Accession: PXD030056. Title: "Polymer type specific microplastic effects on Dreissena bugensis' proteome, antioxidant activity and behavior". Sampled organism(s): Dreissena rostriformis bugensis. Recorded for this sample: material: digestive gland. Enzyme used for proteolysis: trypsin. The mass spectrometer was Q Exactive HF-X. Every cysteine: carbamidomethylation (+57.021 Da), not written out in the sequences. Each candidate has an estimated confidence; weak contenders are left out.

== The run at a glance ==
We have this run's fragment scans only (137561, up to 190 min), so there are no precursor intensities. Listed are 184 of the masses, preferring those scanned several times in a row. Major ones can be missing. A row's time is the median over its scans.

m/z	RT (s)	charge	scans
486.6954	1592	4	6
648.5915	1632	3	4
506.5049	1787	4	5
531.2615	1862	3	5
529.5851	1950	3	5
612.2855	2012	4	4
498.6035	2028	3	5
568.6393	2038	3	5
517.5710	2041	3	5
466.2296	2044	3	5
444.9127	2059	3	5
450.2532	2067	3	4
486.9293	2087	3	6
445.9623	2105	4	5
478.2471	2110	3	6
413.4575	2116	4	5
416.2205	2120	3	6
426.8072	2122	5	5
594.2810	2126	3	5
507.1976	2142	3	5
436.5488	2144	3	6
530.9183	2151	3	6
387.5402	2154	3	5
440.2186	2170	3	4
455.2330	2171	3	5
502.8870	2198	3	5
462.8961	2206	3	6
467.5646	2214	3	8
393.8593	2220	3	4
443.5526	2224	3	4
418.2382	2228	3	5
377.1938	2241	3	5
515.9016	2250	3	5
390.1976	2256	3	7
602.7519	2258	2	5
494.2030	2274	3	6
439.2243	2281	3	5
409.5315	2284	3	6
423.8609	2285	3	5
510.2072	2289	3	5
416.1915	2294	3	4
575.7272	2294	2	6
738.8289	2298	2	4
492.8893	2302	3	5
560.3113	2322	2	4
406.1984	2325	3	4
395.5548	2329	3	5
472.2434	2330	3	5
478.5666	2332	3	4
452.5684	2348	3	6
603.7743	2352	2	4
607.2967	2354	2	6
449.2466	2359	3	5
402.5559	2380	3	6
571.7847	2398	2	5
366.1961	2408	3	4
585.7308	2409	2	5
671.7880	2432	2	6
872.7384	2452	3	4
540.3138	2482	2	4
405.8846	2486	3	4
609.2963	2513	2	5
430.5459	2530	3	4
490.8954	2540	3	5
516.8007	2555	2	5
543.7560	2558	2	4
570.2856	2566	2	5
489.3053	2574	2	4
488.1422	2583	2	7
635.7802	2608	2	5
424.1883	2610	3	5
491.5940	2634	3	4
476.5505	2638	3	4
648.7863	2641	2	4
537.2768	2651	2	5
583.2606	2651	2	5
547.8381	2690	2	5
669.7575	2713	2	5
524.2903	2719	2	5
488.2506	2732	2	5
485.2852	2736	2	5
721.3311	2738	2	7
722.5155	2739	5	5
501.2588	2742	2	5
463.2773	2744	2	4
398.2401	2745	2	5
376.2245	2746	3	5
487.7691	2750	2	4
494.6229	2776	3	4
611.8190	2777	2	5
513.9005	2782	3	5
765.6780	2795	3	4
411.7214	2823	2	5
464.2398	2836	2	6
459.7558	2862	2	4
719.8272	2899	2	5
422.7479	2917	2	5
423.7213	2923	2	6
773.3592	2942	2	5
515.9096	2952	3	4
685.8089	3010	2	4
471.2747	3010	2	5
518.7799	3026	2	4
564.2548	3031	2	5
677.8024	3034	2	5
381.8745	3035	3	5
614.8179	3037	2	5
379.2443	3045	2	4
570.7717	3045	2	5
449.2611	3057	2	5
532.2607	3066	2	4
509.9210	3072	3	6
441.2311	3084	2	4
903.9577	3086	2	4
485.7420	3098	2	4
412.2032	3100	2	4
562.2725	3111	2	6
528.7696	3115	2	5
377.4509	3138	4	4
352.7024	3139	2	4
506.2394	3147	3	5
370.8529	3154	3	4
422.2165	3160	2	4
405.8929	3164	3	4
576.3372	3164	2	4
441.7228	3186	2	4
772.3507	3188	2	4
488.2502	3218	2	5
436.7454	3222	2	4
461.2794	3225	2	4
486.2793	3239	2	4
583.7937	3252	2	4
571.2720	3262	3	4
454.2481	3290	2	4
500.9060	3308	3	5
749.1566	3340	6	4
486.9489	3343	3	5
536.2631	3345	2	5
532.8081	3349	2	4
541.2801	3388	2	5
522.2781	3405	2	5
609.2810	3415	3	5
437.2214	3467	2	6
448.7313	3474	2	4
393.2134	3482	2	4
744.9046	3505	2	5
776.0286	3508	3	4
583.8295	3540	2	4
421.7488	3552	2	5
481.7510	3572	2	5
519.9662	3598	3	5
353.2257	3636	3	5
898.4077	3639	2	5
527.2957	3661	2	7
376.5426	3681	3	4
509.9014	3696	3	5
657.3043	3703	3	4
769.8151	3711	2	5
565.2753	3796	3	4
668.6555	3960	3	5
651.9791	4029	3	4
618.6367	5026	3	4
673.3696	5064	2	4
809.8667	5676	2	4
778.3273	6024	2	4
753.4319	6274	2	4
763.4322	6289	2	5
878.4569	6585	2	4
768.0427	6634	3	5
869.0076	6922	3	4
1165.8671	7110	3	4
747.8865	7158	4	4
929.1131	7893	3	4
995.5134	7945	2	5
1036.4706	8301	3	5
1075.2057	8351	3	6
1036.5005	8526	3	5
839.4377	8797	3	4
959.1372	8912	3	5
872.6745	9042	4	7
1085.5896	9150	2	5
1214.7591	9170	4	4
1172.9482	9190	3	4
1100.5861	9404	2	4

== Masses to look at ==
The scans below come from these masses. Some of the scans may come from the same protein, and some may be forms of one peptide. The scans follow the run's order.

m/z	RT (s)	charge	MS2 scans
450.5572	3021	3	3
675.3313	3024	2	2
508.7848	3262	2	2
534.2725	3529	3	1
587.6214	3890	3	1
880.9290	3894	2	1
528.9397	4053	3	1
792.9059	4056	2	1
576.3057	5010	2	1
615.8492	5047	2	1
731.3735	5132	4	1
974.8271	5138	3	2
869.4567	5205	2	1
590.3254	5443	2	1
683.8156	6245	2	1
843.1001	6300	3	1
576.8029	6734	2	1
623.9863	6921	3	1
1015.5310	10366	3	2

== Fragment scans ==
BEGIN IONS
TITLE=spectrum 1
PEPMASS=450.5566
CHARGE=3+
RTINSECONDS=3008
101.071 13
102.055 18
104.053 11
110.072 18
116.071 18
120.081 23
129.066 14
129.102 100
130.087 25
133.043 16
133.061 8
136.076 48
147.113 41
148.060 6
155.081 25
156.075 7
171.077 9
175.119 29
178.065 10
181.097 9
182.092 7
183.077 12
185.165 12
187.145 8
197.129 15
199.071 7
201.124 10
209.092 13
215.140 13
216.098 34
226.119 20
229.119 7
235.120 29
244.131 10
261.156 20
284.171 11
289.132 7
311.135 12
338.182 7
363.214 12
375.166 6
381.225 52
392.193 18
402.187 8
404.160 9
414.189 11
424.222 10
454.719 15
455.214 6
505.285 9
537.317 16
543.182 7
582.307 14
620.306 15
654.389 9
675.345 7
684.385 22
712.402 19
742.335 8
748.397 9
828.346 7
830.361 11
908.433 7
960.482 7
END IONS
Proposed peptides:
- QAEICKDIMNK (99%)
Protein: K Homology domain-containing protein (DPMN_129122, A0A9D4H8G3, Dreissena polymorpha)
Ion assignments: 129.102 -> y1-H2O, 147.113 -> y1, 130.087 -> y1-NH3, 261.156 -> y2, 102.055 -> immonium E, 392.193 -> y3, 133.043 -> immonium C(cam), 620.306 -> y5, 454.719 -> y7++, 101.071 -> a1, 183.077 -> b2-NH3, 311.135 -> b3-H2O, 414.189 -> b7-H2O++, 104.053 -> immonium M, 244.131 -> y2-NH3, 424.222 -> b4-H2O, 404.160 -> int. CKD, 505.285 -> y4, 748.397 -> y6, 908.433 -> y7, 182.092 -> b2-H2O, 828.346 -> b7-NH3, 375.166 -> y3-NH3

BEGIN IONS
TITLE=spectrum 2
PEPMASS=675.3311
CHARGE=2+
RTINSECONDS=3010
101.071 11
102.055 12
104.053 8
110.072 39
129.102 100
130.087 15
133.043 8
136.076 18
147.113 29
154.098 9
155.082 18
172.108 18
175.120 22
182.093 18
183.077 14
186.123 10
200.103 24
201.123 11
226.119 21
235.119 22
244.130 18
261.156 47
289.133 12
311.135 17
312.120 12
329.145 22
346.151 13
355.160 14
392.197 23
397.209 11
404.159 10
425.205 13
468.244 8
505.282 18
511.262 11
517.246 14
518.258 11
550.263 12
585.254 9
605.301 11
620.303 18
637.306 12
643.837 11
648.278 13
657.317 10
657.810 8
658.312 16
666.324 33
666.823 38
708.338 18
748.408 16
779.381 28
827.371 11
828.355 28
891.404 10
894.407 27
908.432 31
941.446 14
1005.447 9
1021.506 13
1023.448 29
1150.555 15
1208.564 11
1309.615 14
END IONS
The same neutral mass as scan 1, at another charge and at about the same time. Shared peaks include scan 1's y1, y2, y3, y4, y5, y6 and y7.
Proposed peptides:
- QAEICKDIMNK (99%)
Protein: K Homology domain-containing protein (DPMN_129122, A0A9D4H8G3, Dreissena polymorpha)
Ion assignments: 129.102 -> y1-H2O, 261.156 -> y2, 666.823 -> precursor-NH3++, 666.324 -> precursor-H2O++, 908.432 -> y7, 147.113 -> y1, 828.355 -> b7-NH3, 200.103 -> b2, 392.197 -> y3, 329.145 -> b3, 505.282 -> y4, 172.108 -> a2, 244.130 -> y2-NH3, 182.093 -> b2-H2O, 620.303 -> y5, 311.135 -> b3-H2O, 748.408 -> y6, 130.087 -> y1-NH3, 1150.555 -> y9, 183.077 -> b2-NH3, 517.246 -> int. ICKD, 941.446 -> b8-NH3, 1021.506 -> y8, 425.205 -> b4-NH3, 312.120 -> b3-NH3, 102.055 -> immonium E, 289.133 -> int. CK, 101.071 -> a1, 511.262 -> y8++, 827.371 -> b7-H2O, 891.404 -> y7-NH3, 404.159 -> int. CKD, 104.053 -> immonium M, 133.043 -> immonium C(cam)

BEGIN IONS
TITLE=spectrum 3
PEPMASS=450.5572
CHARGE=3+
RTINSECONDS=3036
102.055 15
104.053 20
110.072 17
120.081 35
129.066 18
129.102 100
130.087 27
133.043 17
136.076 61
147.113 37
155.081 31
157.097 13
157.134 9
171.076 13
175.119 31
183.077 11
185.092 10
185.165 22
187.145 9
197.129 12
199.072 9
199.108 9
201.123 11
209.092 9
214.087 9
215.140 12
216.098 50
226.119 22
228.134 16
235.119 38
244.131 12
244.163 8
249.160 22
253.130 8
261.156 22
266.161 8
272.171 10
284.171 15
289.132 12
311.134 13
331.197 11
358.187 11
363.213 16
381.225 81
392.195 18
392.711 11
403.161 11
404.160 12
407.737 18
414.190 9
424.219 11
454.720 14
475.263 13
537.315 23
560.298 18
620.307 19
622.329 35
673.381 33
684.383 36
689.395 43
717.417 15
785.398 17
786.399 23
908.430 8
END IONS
The same precursor as scan 1 and at about the same time. Recurring here: scan 1's y1, y2, y3, y5, y7 and y7++.
Proposed peptides:
- QAEICKDIMNK (99%)
Protein: K Homology domain-containing protein (DPMN_129122, A0A9D4H8G3, Dreissena polymorpha)
Ion assignments: 129.102 -> y1-H2O, 147.113 -> y1, 130.087 -> y1-NH3, 261.156 -> y2, 104.053 -> immonium M, 620.307 -> y5, 392.195 -> y3, 133.043 -> immonium C(cam), 102.055 -> immonium E, 454.720 -> y7++, 311.134 -> b3-H2O, 244.131 -> y2-NH3, 183.077 -> b2-NH3, 424.219 -> b4-H2O, 414.190 -> b7-H2O++, 908.430 -> y7

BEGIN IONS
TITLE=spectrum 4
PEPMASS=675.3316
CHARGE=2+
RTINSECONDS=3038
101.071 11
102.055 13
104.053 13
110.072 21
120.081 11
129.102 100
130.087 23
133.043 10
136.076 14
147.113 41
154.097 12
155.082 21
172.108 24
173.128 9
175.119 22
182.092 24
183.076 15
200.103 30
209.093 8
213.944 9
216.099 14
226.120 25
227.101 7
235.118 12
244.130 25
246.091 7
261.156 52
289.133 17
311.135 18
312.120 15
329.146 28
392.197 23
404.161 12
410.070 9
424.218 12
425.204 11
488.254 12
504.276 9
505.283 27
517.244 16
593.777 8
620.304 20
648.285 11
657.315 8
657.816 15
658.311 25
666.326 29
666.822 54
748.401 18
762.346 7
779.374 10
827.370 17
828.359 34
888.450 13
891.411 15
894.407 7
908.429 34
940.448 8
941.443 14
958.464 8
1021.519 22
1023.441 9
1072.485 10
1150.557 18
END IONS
Same neutral mass as scan 1, at another charge. The peaks in common include scan 1's y1, y2, y3, y4, y5, y6 and y7.
Proposed peptides:
- QAEICKDIMNK (99%)
Protein: K Homology domain-containing protein (DPMN_129122, A0A9D4H8G3, Dreissena polymorpha)
Ion assignments: 129.102 -> y1-H2O, 666.822 -> precursor-NH3++, 261.156 -> y2, 147.113 -> y1, 908.429 -> y7, 828.359 -> b7-NH3, 200.103 -> b2, 666.326 -> precursor-H2O++, 329.146 -> b3, 505.283 -> y4, 244.130 -> y2-NH3, 172.108 -> a2, 182.092 -> b2-H2O, 130.087 -> y1-NH3, 392.197 -> y3, 1021.519 -> y8, 620.304 -> y5, 311.135 -> b3-H2O, 1150.557 -> y9, 748.401 -> y6, 289.133 -> int. CK, 827.370 -> b7-H2O, 517.244 -> int. ICKD, 183.076 -> b2-NH3, 891.411 -> y7-NH3, 312.120 -> b3-NH3, 941.443 -> b8-NH3, 104.053 -> immonium M, 102.055 -> immonium E, 404.161 -> int. CKD, 488.254 -> y4-NH3, 424.218 -> b4-H2O, 101.071 -> a1, 425.204 -> b4-NH3, 133.043 -> immonium C(cam), 1072.485 -> b9-NH3, 940.448 -> b8-H2O, 958.464 -> b8, 246.091 -> int. MN

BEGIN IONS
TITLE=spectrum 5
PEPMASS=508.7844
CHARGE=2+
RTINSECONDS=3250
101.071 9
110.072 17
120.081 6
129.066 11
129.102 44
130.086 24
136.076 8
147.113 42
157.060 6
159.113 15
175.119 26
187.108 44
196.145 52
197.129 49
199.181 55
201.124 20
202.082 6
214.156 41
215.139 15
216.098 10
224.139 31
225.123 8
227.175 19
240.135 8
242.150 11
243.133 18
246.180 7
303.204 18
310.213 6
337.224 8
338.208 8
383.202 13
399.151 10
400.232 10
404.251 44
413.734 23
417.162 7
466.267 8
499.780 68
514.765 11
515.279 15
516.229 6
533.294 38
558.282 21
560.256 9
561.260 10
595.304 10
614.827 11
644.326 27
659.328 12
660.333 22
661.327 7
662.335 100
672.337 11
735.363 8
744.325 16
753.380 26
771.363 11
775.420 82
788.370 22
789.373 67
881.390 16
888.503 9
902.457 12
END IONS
Proposed peptides:
- QLIEETGVK (99%)
Protein: K Homology domain-containing protein (DPMN_129122, A0A9D4H8G3, Dreissena polymorpha)
Ion assignments: 662.335 -> y6, 775.420 -> y7, 499.780 -> precursor-H2O++, 199.181 -> int. LI-CO, 129.102 -> y1-H2O, 404.251 -> y4, 147.113 -> y1, 214.156 -> a2, 533.294 -> y5, 224.139 -> b2-H2O, 644.326 -> y6-H2O, 753.380 -> b7-H2O, 130.086 -> y1-NH3, 227.175 -> int. LI, 243.133 -> int. IE, 303.204 -> y3, 515.279 -> y5-H2O, 215.139 -> int. IE-CO, 242.150 -> b2, 595.304 -> b5-H2O, 888.503 -> y8, 101.071 -> a1, 225.123 -> b2-NH3, 337.224 -> b3-H2O, 466.267 -> b4-H2O, 338.208 -> b3-NH3, 246.180 -> y2, 417.162 -> int. EETG

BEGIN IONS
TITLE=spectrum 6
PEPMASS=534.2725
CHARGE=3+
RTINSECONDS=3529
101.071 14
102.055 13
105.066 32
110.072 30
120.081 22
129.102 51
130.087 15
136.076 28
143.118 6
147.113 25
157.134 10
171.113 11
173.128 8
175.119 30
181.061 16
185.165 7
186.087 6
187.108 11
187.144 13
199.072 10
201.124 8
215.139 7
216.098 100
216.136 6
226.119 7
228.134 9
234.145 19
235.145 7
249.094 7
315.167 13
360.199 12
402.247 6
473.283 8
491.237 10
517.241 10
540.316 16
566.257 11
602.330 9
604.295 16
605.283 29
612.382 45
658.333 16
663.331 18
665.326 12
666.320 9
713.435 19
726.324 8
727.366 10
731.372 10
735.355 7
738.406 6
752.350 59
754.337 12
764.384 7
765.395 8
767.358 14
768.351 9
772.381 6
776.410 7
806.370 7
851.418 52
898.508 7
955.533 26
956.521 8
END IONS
Proposed peptides:
- AM[Oxidation]HEIQVISDVQSK (90%)
Protein: K Homology domain-containing protein (DPMN_129122, A0A9D4H8G3, Dreissena polymorpha)
Ion assignments: 129.102 -> y1-H2O, 110.072 -> immonium H, 147.113 -> y1, 234.145 -> y2, 663.331 -> y6, 130.087 -> y1-NH3, 101.071 -> immonium Q, 102.055 -> immonium E, 726.324 -> b6, 776.410 -> y7, 216.136 -> y2-H2O
Probably mixed in: SQVFNMGQR/2 at m/z 533.76, with 175.119 -> y1, 216.098 -> b2, 315.167 -> b3, 360.199 -> y3, 491.237 -> y4, 605.283 -> y5, 752.350 -> y6, 851.418 -> y7

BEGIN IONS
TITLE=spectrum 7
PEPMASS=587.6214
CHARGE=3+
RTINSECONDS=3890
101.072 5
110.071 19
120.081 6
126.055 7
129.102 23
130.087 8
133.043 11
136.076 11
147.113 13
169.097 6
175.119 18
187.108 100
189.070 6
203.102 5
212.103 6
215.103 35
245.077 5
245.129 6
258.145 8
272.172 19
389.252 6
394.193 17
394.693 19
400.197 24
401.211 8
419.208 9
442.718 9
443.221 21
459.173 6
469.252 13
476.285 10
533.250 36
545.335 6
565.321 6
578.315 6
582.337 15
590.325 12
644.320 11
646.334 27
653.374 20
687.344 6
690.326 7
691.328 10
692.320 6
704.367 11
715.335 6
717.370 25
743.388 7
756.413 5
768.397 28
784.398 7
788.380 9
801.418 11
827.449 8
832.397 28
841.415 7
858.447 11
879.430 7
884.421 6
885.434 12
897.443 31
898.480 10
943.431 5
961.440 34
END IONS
Proposed peptides:
- VYHPFVCGPNNSTIR (99%)
Protein: K Homology domain-containing protein (DPMN_129122, A0A9D4H8G3, Dreissena polymorpha)
Ion assignments: 400.197 -> b3, 110.071 -> immonium H, 175.119 -> y1, 590.325 -> y5, 858.447 -> y8, 704.367 -> y6, 136.076 -> immonium Y, 133.043 -> immonium C(cam), 801.418 -> y7, 644.320 -> b5, 476.285 -> y4, 401.211 -> y7++, 743.388 -> b6, 841.415 -> y8-NH3, 784.398 -> y7-NH3, 687.344 -> y6-NH3, 389.252 -> y3, 120.081 -> immonium F, 245.129 -> b2-H2O

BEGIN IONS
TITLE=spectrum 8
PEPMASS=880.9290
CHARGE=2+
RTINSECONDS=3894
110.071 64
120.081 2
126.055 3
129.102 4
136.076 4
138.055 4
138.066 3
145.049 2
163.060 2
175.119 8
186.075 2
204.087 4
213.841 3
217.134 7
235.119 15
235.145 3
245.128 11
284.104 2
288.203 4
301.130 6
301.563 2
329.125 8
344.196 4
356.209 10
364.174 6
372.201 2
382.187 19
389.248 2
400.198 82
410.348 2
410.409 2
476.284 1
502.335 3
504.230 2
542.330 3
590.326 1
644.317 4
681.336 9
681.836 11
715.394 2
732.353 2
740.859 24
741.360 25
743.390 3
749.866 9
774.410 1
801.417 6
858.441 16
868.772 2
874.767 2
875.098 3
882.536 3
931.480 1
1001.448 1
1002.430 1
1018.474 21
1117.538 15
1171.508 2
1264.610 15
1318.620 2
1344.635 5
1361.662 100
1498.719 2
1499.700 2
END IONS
Same neutral mass as scan 7, at another charge and at about the same time. Shared peaks include scan 7's b5, b6, y1, y3, y4, y5, y7 and y8.
Proposed peptides:
- VYHPFVCGPNNSTIR (99%)
Protein: K Homology domain-containing protein (DPMN_129122, A0A9D4H8G3, Dreissena polymorpha)
Ion assignments: 1361.662 -> y12, 400.198 -> b3, 110.071 -> immonium H, 741.360 -> y13-H2O++ M+1, 740.859 -> y13-H2O++, 1018.474 -> y9, 382.187 -> b3-H2O, 858.441 -> y8, 1264.610 -> y11, 1117.538 -> y10, 235.119 -> int. HP, 245.128 -> b2-H2O, 681.836 -> y12++ M+1, 749.866 -> y13++, 681.336 -> y12++, 175.119 -> y1, 301.130 -> int. YH, 801.417 -> y7, 1344.635 -> y12-NH3, 344.196 -> int. PFV, 288.203 -> y2, 644.317 -> b5, 136.076 -> immonium Y, 235.145 -> a2, 743.390 -> b6, 1498.719 -> y13, 372.201 -> a3, 389.248 -> y3, 715.394 -> a6, 120.081 -> immonium F, 504.230 -> int. PFVC, 476.284 -> y4, 1001.448 -> y9-NH3, 590.326 -> y5

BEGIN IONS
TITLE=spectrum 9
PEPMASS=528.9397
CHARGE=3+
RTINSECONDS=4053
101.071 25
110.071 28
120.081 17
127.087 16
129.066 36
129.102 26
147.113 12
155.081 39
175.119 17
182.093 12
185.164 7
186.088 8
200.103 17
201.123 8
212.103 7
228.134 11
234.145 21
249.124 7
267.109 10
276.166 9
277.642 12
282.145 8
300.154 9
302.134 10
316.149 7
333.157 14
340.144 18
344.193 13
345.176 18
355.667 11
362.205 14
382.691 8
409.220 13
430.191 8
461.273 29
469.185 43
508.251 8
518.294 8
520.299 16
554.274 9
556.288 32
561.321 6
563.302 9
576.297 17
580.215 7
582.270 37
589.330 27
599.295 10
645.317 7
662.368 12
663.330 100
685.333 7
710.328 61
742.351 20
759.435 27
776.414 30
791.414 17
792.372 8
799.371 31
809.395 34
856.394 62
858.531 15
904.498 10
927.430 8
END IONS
Against scan 6, this peptide measures about 16.00 Da lighter. The peaks in common include that scan's y1, y2, y6 and y7. Shifted by that mass: scan 6's b6 to 710.328.
Proposed peptides:
- AMHEIQVISDVQSK (99%)
Protein: K Homology domain-containing protein (DPMN_129122, A0A9D4H8G3, Dreissena polymorpha)
Ion assignments: 663.330 -> y6, 710.328 -> b6, 469.185 -> b4, 582.270 -> b5, 809.395 -> b7, 776.414 -> y7, 461.273 -> y4, 110.071 -> immonium H, 129.102 -> y1-H2O, 101.071 -> immonium Q, 234.145 -> y2, 340.144 -> b3, 345.176 -> y3-NH3, 576.297 -> y5, 362.205 -> y3, 344.193 -> y3-H2O, 147.113 -> y1, 355.667 -> b6++, 228.134 -> int. QV, 302.134 -> int. SDV, 267.109 -> int. HE, 554.274 -> a5, 430.191 -> int. SDVQ, 508.251 -> int. HEIQ, 201.123 -> int. IS, 792.372 -> b7-NH3, 645.317 -> y6-H2O, 316.149 -> int. ISD

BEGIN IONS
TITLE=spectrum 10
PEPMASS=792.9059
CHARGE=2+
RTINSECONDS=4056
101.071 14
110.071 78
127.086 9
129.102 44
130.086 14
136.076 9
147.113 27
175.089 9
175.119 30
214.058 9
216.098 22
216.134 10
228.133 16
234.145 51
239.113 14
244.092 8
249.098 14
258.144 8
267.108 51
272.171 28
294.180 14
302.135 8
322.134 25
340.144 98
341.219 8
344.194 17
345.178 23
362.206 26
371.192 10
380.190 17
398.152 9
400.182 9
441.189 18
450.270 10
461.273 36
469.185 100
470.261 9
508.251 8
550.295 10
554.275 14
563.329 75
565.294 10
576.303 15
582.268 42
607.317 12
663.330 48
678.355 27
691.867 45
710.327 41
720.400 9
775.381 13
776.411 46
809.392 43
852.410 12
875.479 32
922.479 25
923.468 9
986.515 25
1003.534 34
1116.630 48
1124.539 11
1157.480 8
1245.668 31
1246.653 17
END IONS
The same neutral mass as scan 9, at another charge and at about the same time. Recurring here: that scan's b7, y1, y2, y3, y4, y5, y6 and y7.
Proposed peptides:
- AMHEIQVISDVQSK (99%)
Protein: K Homology domain-containing protein (DPMN_129122, A0A9D4H8G3, Dreissena polymorpha)
Ion assignments: 469.185 -> b4, 340.144 -> b3, 110.071 -> immonium H, 267.108 -> int. HE, 234.145 -> y2, 663.330 -> y6, 1116.630 -> y10, 776.411 -> y7, 691.867 -> y12++, 129.102 -> y1-H2O, 809.392 -> b7, 582.268 -> b5, 710.327 -> b6, 461.273 -> y4, 1003.534 -> y9, 875.479 -> y8, 1245.668 -> y11, 147.113 -> y1, 362.206 -> y3, 922.479 -> b8, 986.515 -> y9-NH3, 322.134 -> b3-H2O, 345.178 -> y3-NH3, 216.098 -> int. QS, 441.189 -> a4, 344.194 -> y3-H2O, 380.190 -> int. HEI, 228.133 -> int. QV, 576.303 -> y5, 130.086 -> y1-NH3, 554.275 -> a5, 239.113 -> int. HE-CO, 249.098 -> int. HE-H2O, 101.071 -> immonium Q, 1124.539 -> b10, 550.295 -> y10-NH3++, 371.192 -> int. EIQ, 216.134 -> y2-H2O, 470.261 -> int. EIQV, 175.089 -> a2, 398.152 -> int. MHE, 508.251 -> int. HEIQ, 302.135 -> int. SDV, 341.219 -> int. IQV

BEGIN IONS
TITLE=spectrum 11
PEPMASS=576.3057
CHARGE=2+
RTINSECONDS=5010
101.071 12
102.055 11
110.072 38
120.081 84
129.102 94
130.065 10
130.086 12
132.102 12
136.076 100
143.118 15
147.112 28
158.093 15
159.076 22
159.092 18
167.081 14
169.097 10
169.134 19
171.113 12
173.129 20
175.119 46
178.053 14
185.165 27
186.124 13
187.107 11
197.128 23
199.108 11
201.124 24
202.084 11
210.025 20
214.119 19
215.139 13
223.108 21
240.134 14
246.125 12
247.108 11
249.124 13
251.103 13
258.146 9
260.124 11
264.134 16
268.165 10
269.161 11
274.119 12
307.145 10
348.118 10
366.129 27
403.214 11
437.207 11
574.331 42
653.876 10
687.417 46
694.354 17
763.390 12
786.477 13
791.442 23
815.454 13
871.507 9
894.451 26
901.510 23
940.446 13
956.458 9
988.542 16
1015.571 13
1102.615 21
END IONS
Proposed peptides:
- TGVSIEMSLSK (90%)
Protein: K Homology domain-containing protein (DPMN_129122, A0A9D4H8G3, Dreissena polymorpha)
Ion assignments: 129.102 -> y1-H2O, 147.112 -> y1, 894.451 -> y8, 159.076 -> b2, 694.354 -> y6, 240.134 -> b3-H2O, 130.086 -> y1-NH3, 102.055 -> immonium E, 258.146 -> b3

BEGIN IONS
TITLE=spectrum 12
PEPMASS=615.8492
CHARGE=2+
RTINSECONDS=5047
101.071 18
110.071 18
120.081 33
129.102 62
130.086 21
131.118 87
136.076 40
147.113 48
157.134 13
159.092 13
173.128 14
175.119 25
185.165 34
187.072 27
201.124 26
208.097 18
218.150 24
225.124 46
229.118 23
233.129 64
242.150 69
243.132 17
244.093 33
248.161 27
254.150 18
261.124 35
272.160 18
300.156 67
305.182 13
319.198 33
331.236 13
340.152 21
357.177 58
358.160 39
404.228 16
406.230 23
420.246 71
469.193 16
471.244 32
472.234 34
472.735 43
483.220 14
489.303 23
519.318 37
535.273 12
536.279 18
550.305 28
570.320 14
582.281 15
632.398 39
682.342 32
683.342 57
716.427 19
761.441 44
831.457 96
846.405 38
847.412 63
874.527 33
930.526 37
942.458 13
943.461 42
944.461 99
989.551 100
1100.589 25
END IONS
Proposed peptides:
- LQDLELVTATK (99%)
Protein: K Homology domain-containing protein (DPMN_129122, A0A9D4H8G3, Dreissena polymorpha)
Ion assignments: 989.551 -> y9, 420.246 -> y4, 242.150 -> b2, 129.102 -> y1-H2O, 357.177 -> b3, 147.113 -> y1, 225.124 -> b2-NH3, 761.441 -> y7, 358.160 -> int. DLE, 632.398 -> y6, 519.318 -> y5, 874.527 -> y8, 319.198 -> y3, 471.244 -> int. DLEL, 550.305 -> y10-H2O++, 248.161 -> y2, 1100.589 -> y10-NH3, 130.086 -> y1-NH3, 340.152 -> b3-NH3, 254.150 -> int. VTA-H2O, 272.160 -> int. VTA, 101.071 -> immonium Q, 582.281 -> b5-NH3
Probably mixed in: GDIPYFETSAK/2 at m/z 614.30, with 218.150 -> y2, 305.182 -> y3, 406.230 -> y4, 535.273 -> y5, 682.342 -> y6, 942.458 -> y8

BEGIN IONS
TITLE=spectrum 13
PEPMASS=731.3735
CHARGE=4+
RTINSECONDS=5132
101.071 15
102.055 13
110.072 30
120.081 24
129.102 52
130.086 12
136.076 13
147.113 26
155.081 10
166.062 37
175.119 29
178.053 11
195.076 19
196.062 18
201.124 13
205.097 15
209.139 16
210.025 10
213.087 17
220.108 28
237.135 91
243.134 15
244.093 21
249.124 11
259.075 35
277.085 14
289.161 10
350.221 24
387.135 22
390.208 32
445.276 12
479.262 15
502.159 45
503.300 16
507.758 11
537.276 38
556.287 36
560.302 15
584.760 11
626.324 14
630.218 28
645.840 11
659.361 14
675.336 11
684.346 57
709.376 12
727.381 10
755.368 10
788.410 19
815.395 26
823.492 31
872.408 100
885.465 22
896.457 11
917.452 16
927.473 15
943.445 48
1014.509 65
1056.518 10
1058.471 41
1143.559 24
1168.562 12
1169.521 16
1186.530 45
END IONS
Proposed peptides:
- VHIEFTEGEN[Deamidated]KIKVEGPPEEVDQAVK (75%)
- VHIEFTEGENKIKVEGPPEEVDQAVK at M+1 (10%)
Either deamidation, or the instrument picked a heavier isotope.
Protein: K Homology domain-containing protein (DPMN_129122, A0A9D4H8G3, Dreissena polymorpha)
Ion assignments (top candidate): 237.135 -> b2, 1014.509 -> y9, 129.102 -> y1-H2O, 556.287 -> y10++, 110.072 -> immonium H, 815.395 -> y22+++, 147.113 -> y1, 350.221 -> b3, 120.081 -> immonium F, 788.410 -> y7, 209.139 -> a2, 917.452 -> y8, 101.071 -> immonium Q, 479.262 -> b4, 560.302 -> y5, 659.361 -> y6, 626.324 -> b5, 102.055 -> immonium E, 709.376 -> b6-H2O, 445.276 -> y4, 130.086 -> y1-NH3, 1168.562 -> y11, 507.758 -> y9++, 755.368 -> b20+++, 727.381 -> b6

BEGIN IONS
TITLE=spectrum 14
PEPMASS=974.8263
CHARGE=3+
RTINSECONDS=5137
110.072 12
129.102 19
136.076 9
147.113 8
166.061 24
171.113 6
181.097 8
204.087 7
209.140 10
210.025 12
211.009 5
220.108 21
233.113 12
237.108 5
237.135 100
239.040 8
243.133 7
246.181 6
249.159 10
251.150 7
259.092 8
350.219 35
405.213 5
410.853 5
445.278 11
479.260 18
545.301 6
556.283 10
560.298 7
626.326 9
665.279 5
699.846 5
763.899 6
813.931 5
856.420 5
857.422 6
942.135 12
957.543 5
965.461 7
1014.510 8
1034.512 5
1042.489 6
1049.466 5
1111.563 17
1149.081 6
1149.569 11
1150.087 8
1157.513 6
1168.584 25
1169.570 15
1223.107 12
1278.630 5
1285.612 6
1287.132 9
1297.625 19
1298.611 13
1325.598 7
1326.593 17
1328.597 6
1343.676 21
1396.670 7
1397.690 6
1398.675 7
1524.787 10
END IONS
Proposed peptides:
- VHIEFTEGEN[Deamidated]KIKVEGPPEEVDQAVK (98%)
Protein: K Homology domain-containing protein (DPMN_129122, A0A9D4H8G3, Dreissena polymorpha)
Ion assignments: 237.135 -> b2, 350.219 -> b3, 1168.584 -> y11, 1343.676 -> y24++, 129.102 -> y1-H2O, 1297.625 -> y12, 479.260 -> b4, 1111.563 -> y10, 110.072 -> immonium H, 445.278 -> y4, 1524.787 -> y14, 209.140 -> a2, 556.283 -> y10++, 626.326 -> b5, 1287.132 -> y23++, 259.092 -> int. EE, 1014.510 -> y9, 147.113 -> y1, 251.150 -> int. HI, 243.133 -> int. IE, 560.298 -> y5, 1398.675 -> b12, 246.181 -> y2, 1042.489 -> b9, 1157.513 -> b10, 171.113 -> int. AV, 1285.612 -> b11, 1149.081 -> y21++, 763.899 -> b13++, 1278.630 -> y23-NH3++, 699.846 -> b12++, 856.420 -> b7

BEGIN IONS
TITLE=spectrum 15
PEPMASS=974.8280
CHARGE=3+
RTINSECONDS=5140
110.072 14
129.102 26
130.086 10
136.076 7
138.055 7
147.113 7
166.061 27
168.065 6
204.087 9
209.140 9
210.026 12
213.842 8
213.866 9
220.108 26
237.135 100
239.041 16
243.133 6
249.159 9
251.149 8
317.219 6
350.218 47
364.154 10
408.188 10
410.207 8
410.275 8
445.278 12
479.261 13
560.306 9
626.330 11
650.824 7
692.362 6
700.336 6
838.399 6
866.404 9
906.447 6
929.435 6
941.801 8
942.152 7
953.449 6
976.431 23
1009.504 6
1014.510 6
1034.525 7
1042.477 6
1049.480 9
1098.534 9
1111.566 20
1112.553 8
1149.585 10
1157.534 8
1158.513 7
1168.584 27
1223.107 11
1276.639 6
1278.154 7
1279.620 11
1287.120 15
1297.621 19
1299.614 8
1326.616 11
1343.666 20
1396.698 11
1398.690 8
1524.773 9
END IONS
Same precursor as scan 14 and at about the same time. Recurring here: that scan's y5, y9, y10, y11, y12, y14, y23++ and y24++.
Proposed peptides:
- VHIEFTEGEN[Deamidated]KIKVEGPPEEVDQAVK (95%)
Protein: K Homology domain-containing protein (DPMN_129122, A0A9D4H8G3, Dreissena polymorpha)
Ion assignments: 237.135 -> b2, 350.218 -> b3, 1168.584 -> y11, 129.102 -> y1-H2O, 1343.666 -> y24++, 1111.566 -> y10, 1297.621 -> y12, 1287.120 -> y23++, 110.072 -> immonium H, 479.261 -> b4, 445.278 -> y4, 1279.620 -> y12-H2O, 626.330 -> b5, 1396.698 -> y13, 130.086 -> y1-NH3, 1524.773 -> y14, 560.306 -> y5, 1098.534 -> y20++, 209.140 -> a2, 1157.534 -> b10, 251.149 -> int. HI, 941.801 -> y25+++, 1398.690 -> b12, 147.113 -> y1, 1278.154 -> y23-H2O++, 243.133 -> int. IE, 906.447 -> b16++, 838.399 -> b7-H2O, 1042.477 -> b9, 1014.510 -> y9, 317.219 -> y3

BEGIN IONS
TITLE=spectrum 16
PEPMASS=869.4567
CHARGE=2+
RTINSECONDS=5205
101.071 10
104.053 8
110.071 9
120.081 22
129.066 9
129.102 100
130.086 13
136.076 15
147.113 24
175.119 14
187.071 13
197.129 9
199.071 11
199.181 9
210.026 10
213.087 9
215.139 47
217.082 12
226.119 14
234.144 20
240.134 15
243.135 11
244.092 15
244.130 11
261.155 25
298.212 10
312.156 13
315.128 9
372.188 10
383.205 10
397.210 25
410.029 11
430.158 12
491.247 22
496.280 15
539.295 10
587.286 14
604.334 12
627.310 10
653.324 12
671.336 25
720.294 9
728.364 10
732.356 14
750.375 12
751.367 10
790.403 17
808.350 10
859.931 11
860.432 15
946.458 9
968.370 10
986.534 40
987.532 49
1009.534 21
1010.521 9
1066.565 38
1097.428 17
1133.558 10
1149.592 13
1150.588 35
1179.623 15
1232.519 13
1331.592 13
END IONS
Proposed peptides:
- GEQDKLGPALTMVYSK at M+1 (90%)
Protein: K Homology domain-containing protein (DPMN_129122, A0A9D4H8G3, Dreissena polymorpha)
Ion assignments: 129.102 -> y1-H2O, 1066.565 -> y10, 671.336 -> b6, 397.210 -> y3, 147.113 -> y1, 1009.534 -> b10, 234.144 -> y2, 860.432 -> precursor-NH3++, 136.076 -> immonium Y, 496.280 -> y4, 226.119 -> int. GPA, 130.086 -> y1-NH3, 187.071 -> b2, 430.158 -> b4, 653.324 -> b6-H2O, 859.931 -> precursor-H2O++, 627.310 -> y5, 101.071 -> immonium Q, 372.188 -> int. QDK, 728.364 -> b7, 315.128 -> b3, 104.053 -> immonium M

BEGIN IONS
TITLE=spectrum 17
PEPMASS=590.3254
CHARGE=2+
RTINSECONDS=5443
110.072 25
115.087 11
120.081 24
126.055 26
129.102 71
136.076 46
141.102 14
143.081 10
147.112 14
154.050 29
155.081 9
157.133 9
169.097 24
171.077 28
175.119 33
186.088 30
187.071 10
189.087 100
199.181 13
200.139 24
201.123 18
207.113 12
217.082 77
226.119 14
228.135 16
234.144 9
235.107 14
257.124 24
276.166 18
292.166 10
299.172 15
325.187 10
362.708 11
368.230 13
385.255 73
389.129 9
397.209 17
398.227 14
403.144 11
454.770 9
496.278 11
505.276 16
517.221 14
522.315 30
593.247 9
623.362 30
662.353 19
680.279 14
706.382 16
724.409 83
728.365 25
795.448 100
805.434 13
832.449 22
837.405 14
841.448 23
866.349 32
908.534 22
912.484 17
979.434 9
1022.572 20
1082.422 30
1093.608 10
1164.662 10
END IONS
Proposed peptides:
- LGPALTMVYSK (90%)
Protein: K Homology domain-containing protein (DPMN_129122, A0A9D4H8G3, Dreissena polymorpha)
Ion assignments: 129.102 -> y1-H2O, 136.076 -> immonium Y, 728.365 -> y6, 841.448 -> y7, 397.209 -> y3, 912.484 -> y8, 505.276 -> y9++, 147.112 -> y1, 496.278 -> y4, 234.144 -> y2

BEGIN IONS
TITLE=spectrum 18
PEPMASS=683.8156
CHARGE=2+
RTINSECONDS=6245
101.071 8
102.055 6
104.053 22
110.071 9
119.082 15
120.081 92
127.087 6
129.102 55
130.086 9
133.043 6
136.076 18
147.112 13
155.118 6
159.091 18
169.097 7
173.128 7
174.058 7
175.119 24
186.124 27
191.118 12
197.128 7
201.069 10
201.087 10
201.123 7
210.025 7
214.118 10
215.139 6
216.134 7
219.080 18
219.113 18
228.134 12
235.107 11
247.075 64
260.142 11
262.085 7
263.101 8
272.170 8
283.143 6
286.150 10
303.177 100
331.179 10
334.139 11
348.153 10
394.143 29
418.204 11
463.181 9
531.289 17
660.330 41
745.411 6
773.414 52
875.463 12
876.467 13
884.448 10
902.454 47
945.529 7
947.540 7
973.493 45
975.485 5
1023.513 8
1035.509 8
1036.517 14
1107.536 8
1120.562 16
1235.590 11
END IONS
Proposed peptides:
- MDFAEIEIDQR (99%)
Protein: K Homology domain-containing protein (DPMN_129122, A0A9D4H8G3, Dreissena polymorpha)
Ion assignments: 303.177 -> y2, 120.081 -> immonium F, 247.075 -> b2, 773.414 -> y6, 902.454 -> y7, 973.493 -> y8, 660.330 -> y5, 394.143 -> b3, 175.119 -> y1, 104.053 -> immonium M, 219.080 -> a2, 219.113 -> int. FA, 531.289 -> y4, 1120.562 -> y9, 191.118 -> int. FA-CO, 418.204 -> y3, 235.107 -> int. DF-CO, 1235.590 -> y10, 334.139 -> int. DFA, 201.087 -> int. AE, 286.150 -> y2-NH3, 884.448 -> y7-H2O, 348.153 -> int. FAE, 463.181 -> int. DFAE, 263.101 -> int. DF, 101.071 -> immonium Q, 102.055 -> immonium E

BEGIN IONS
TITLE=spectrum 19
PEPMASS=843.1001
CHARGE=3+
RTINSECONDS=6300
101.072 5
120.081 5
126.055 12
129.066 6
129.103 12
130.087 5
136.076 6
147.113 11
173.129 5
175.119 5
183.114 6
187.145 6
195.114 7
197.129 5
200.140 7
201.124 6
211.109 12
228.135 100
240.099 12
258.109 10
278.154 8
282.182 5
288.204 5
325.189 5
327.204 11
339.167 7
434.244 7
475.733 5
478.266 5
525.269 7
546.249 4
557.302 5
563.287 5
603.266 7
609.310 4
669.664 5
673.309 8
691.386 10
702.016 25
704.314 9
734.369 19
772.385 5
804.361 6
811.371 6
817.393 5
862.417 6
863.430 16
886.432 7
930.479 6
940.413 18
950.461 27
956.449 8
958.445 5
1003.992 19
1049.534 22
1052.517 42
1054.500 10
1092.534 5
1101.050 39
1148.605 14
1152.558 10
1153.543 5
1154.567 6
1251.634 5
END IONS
Proposed peptides:
- INVPPPSVMSDEIVVSGDKEGVMK (99%)
Protein: K Homology domain-containing protein (DPMN_129122, A0A9D4H8G3, Dreissena polymorpha)
Ion assignments: 228.135 -> b2, 1052.517 -> y20++, 1101.050 -> y21++, 950.461 -> y9, 1049.534 -> y10, 734.369 -> y21+++, 1003.992 -> y19++, 863.430 -> y8, 1148.605 -> y11, 211.109 -> b2-NH3, 129.103 -> y1-H2O, 327.204 -> b3, 147.113 -> y1, 691.386 -> y6, 278.154 -> y2, 525.269 -> y10++, 434.244 -> y4, 195.114 -> int. PP, 200.140 -> a2, 862.417 -> y16++, 563.287 -> y5, 197.129 -> int. VP, 478.266 -> int. PPPSV, 130.087 -> y1-NH3, 1092.534 -> y21-NH3++, 475.733 -> y9++, 609.310 -> int. PPPSVM

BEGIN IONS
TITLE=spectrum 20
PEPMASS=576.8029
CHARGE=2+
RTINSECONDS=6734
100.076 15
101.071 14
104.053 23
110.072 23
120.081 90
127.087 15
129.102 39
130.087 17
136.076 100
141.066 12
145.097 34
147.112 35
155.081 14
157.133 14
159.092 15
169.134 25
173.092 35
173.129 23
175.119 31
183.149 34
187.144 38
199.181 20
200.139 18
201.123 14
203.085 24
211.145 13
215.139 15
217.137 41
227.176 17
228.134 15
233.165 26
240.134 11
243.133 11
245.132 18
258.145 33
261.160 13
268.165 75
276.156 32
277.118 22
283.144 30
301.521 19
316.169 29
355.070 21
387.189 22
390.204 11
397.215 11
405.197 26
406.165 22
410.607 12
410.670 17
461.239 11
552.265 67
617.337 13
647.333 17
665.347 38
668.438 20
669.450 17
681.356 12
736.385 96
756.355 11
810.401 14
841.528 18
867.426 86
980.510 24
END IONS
Proposed peptides:
- ATIMAIFEEK (99%)
Protein: K Homology domain-containing protein (DPMN_129122, A0A9D4H8G3, Dreissena polymorpha)
Ion assignments: 736.385 -> y6, 120.081 -> immonium F, 867.426 -> y7, 268.165 -> b3-H2O, 552.265 -> y4, 217.137 -> int. IM-CO, 129.102 -> y1-H2O, 665.347 -> y5, 187.144 -> int. TI-CO, 147.112 -> y1, 173.092 -> b2, 145.097 -> a2, 258.145 -> y2-H2O, 276.156 -> y2, 316.169 -> int. IMA, 233.165 -> int. IF-CO, 405.197 -> y3, 980.510 -> y8, 203.085 -> int. MA, 104.053 -> immonium M, 277.118 -> int. FE, 387.189 -> y3-H2O, 245.132 -> int. IM, 130.087 -> y1-NH3, 647.333 -> y5-H2O, 215.139 -> int. TI, 155.081 -> b2-H2O, 261.160 -> int. IF, 461.239 -> int. AIFE, 390.204 -> int. IFE

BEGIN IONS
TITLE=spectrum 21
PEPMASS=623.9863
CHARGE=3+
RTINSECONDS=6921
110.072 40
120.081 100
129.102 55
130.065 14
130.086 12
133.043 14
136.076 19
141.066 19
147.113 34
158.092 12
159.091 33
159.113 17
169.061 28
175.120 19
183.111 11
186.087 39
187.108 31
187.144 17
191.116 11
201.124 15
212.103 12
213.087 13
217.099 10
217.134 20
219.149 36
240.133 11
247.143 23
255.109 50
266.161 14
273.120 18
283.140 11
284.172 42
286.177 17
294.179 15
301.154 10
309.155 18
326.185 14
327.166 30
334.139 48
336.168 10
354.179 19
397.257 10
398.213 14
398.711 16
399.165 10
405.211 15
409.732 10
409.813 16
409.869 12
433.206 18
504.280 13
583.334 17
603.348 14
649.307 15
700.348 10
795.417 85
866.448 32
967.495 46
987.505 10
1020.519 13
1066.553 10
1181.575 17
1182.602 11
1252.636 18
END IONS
Proposed peptides:
- ANSVVFADVTAPDWLHK (99%)
Protein: K Homology domain-containing protein (DPMN_129122, A0A9D4H8G3, Dreissena polymorpha)
Ion assignments: 120.081 -> immonium F, 795.417 -> y6, 129.102 -> y1-H2O, 255.109 -> b3-H2O, 334.139 -> int. FAD, 967.495 -> y8, 284.172 -> y2, 110.072 -> immonium H, 186.087 -> b2, 219.149 -> int. VF-CO, 147.113 -> y1, 159.091 -> immonium W, 866.448 -> y7, 187.108 -> int. SV, 169.061 -> b2-NH3, 247.143 -> int. VF, 354.179 -> b4-H2O, 1252.636 -> y11, 433.206 -> int. VFAD, 273.120 -> b3, 1181.575 -> y10, 159.113 -> int. SV-CO, 583.334 -> y4, 286.177 -> int. SVV, 649.307 -> int. PDWLH, 201.124 -> int. VT, 266.161 -> y2-H2O, 398.213 -> y6++, 213.087 -> int. PD, 158.092 -> a2, 130.086 -> y1-NH3, 183.111 -> int. VT-H2O, 1066.553 -> y9, 397.257 -> y3, 700.348 -> y12++, 399.165 -> int. PDW

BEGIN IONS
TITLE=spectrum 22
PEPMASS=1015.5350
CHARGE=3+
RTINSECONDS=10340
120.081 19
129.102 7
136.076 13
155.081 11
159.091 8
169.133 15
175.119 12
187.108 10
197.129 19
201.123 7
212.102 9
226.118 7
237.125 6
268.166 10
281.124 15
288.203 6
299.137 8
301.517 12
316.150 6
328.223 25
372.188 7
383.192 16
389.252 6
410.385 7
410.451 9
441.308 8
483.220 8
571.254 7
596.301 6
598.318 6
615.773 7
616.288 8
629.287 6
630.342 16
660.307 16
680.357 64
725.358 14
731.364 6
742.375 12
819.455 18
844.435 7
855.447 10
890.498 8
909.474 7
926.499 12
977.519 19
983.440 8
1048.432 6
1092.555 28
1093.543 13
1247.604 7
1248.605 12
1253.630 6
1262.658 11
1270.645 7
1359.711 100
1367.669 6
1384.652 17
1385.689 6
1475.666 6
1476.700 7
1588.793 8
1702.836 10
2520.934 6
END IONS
Proposed peptides:
- GSNLQEILASTGVSVEVPGLDSASETITLR at M+1 (99%)
Protein: K Homology domain-containing protein (DPMN_129122, A0A9D4H8G3, Dreissena polymorpha)
Ion assignments: 1359.711 -> y13, 680.357 -> y13++, 1092.555 -> y10, 328.223 -> int. ITL, 977.519 -> y9, 197.129 -> int. VP, 819.455 -> y7, 383.192 -> int. EVPG, 169.133 -> int. VP-CO, 725.358 -> b7-NH3, 742.375 -> b7, 926.499 -> b9, 175.119 -> y1, 1262.658 -> y12, 155.081 -> int. PG, 187.108 -> int. VS, 855.447 -> b8, 268.166 -> int. PGL, 483.220 -> b5-NH3, 890.498 -> y8, 909.474 -> b9-NH3, 1270.645 -> b13, 372.188 -> b4, 316.150 -> int. SVE, 389.252 -> y3, 629.287 -> b6, 288.203 -> y2, 1253.630 -> b13-NH3

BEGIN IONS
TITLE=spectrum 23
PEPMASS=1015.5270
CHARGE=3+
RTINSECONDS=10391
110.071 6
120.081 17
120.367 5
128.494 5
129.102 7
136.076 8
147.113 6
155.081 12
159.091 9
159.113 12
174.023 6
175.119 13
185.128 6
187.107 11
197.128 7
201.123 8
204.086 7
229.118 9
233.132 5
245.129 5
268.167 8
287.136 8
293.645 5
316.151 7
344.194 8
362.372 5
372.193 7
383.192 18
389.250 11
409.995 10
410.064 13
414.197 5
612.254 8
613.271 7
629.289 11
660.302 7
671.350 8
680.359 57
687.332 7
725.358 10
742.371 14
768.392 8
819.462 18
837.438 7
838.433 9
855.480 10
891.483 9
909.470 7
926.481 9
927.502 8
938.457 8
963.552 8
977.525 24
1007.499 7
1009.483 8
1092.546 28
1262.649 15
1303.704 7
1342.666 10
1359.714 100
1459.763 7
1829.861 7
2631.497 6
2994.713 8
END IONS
Proposed peptides:
- GSNLQEILASTGVSVEVPGLDSASETITLR at M+1 (90%)
Protein: K Homology domain-containing protein (DPMN_129122, A0A9D4H8G3, Dreissena polymorpha)
Ion assignments: 1359.714 -> y13, 680.359 -> y13++, 1092.546 -> y10, 977.525 -> y9, 383.192 -> int. EVPG, 819.462 -> y7, 1262.649 -> y12, 742.371 -> b7, 175.119 -> y1, 159.113 -> int. VS-CO, 155.081 -> int. PG, 187.107 -> int. VS, 629.289 -> b6, 389.250 -> y3, 1342.666 -> y13-NH3, 725.358 -> b7-NH3, 926.481 -> b9, 838.433 -> b8-NH3, 229.118 -> int. VE, 201.123 -> int. VE-CO, 268.167 -> int. PGL, 612.254 -> b6-NH3, 671.350 -> y13-H2O++, 344.194 -> a4, 316.151 -> int. SVE, 372.193 -> b4, 837.438 -> b8-H2O, 197.128 -> int. VP, 909.470 -> b9-NH3, 185.128 -> int. LA

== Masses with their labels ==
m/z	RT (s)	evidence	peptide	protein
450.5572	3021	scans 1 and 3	QAEICKDIMNK	K Homology domain-containing protein (A0A9D4H8G3)
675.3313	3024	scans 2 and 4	QAEICKDIMNK	K Homology domain-containing protein (A0A9D4H8G3)
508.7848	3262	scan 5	QLIEETGVK	K Homology domain-containing protein (A0A9D4H8G3)
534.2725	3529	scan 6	AM[Oxidation]HEIQVISDVQSK	K Homology domain-containing protein (A0A9D4H8G3)
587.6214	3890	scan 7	VYHPFVCGPNNSTIR	K Homology domain-containing protein (A0A9D4H8G3)
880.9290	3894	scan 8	VYHPFVCGPNNSTIR	K Homology domain-containing protein (A0A9D4H8G3)
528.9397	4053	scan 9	AMHEIQVISDVQSK	K Homology domain-containing protein (A0A9D4H8G3)
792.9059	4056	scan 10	AMHEIQVISDVQSK	K Homology domain-containing protein (A0A9D4H8G3)
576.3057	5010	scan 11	TGVSIEMSLSK	K Homology domain-containing protein (A0A9D4H8G3)
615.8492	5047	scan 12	LQDLELVTATK	K Homology domain-containing protein (A0A9D4H8G3)
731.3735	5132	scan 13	VHIEFTEGEN[Deamidated]KIKVEGPPEEVDQAVK (uncertain)	K Homology domain-containing protein (A0A9D4H8G3)
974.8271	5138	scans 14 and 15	VHIEFTEGEN[Deamidated]KIKVEGPPEEVDQAVK	K Homology domain-containing protein (A0A9D4H8G3)
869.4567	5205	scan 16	GEQDKLGPALTMVYSK at M+1	K Homology domain-containing protein (A0A9D4H8G3)
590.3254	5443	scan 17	LGPALTMVYSK	K Homology domain-containing protein (A0A9D4H8G3)
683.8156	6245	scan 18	MDFAEIEIDQR	K Homology domain-containing protein (A0A9D4H8G3)
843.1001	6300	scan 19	INVPPPSVMSDEIVVSGDKEGVMK	K Homology domain-containing protein (A0A9D4H8G3)
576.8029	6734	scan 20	ATIMAIFEEK	K Homology domain-containing protein (A0A9D4H8G3)
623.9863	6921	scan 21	ANSVVFADVTAPDWLHK	K Homology domain-containing protein (A0A9D4H8G3)
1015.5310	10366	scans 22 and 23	GSNLQEILASTGVSVEVPGLDSASETITLR at M+1	K Homology domain-containing protein (A0A9D4H8G3)

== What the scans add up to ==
- Scans 1, 2, 3, 4, 5, 6, 7, 8, 9, 10, 11, 12, 13, 14, 15, 16, 17, 18, 19, 20, 21, 22 and 23: 14 peptides of K Homology domain-containing protein (DPMN_129122, A0A9D4H8G3, Dreissena polymorpha). These scans cover residues 22-43, 95-105, 130-143, 154-201, 204-213, 237-299, 319-344 and 357-367 of its 1188 residues.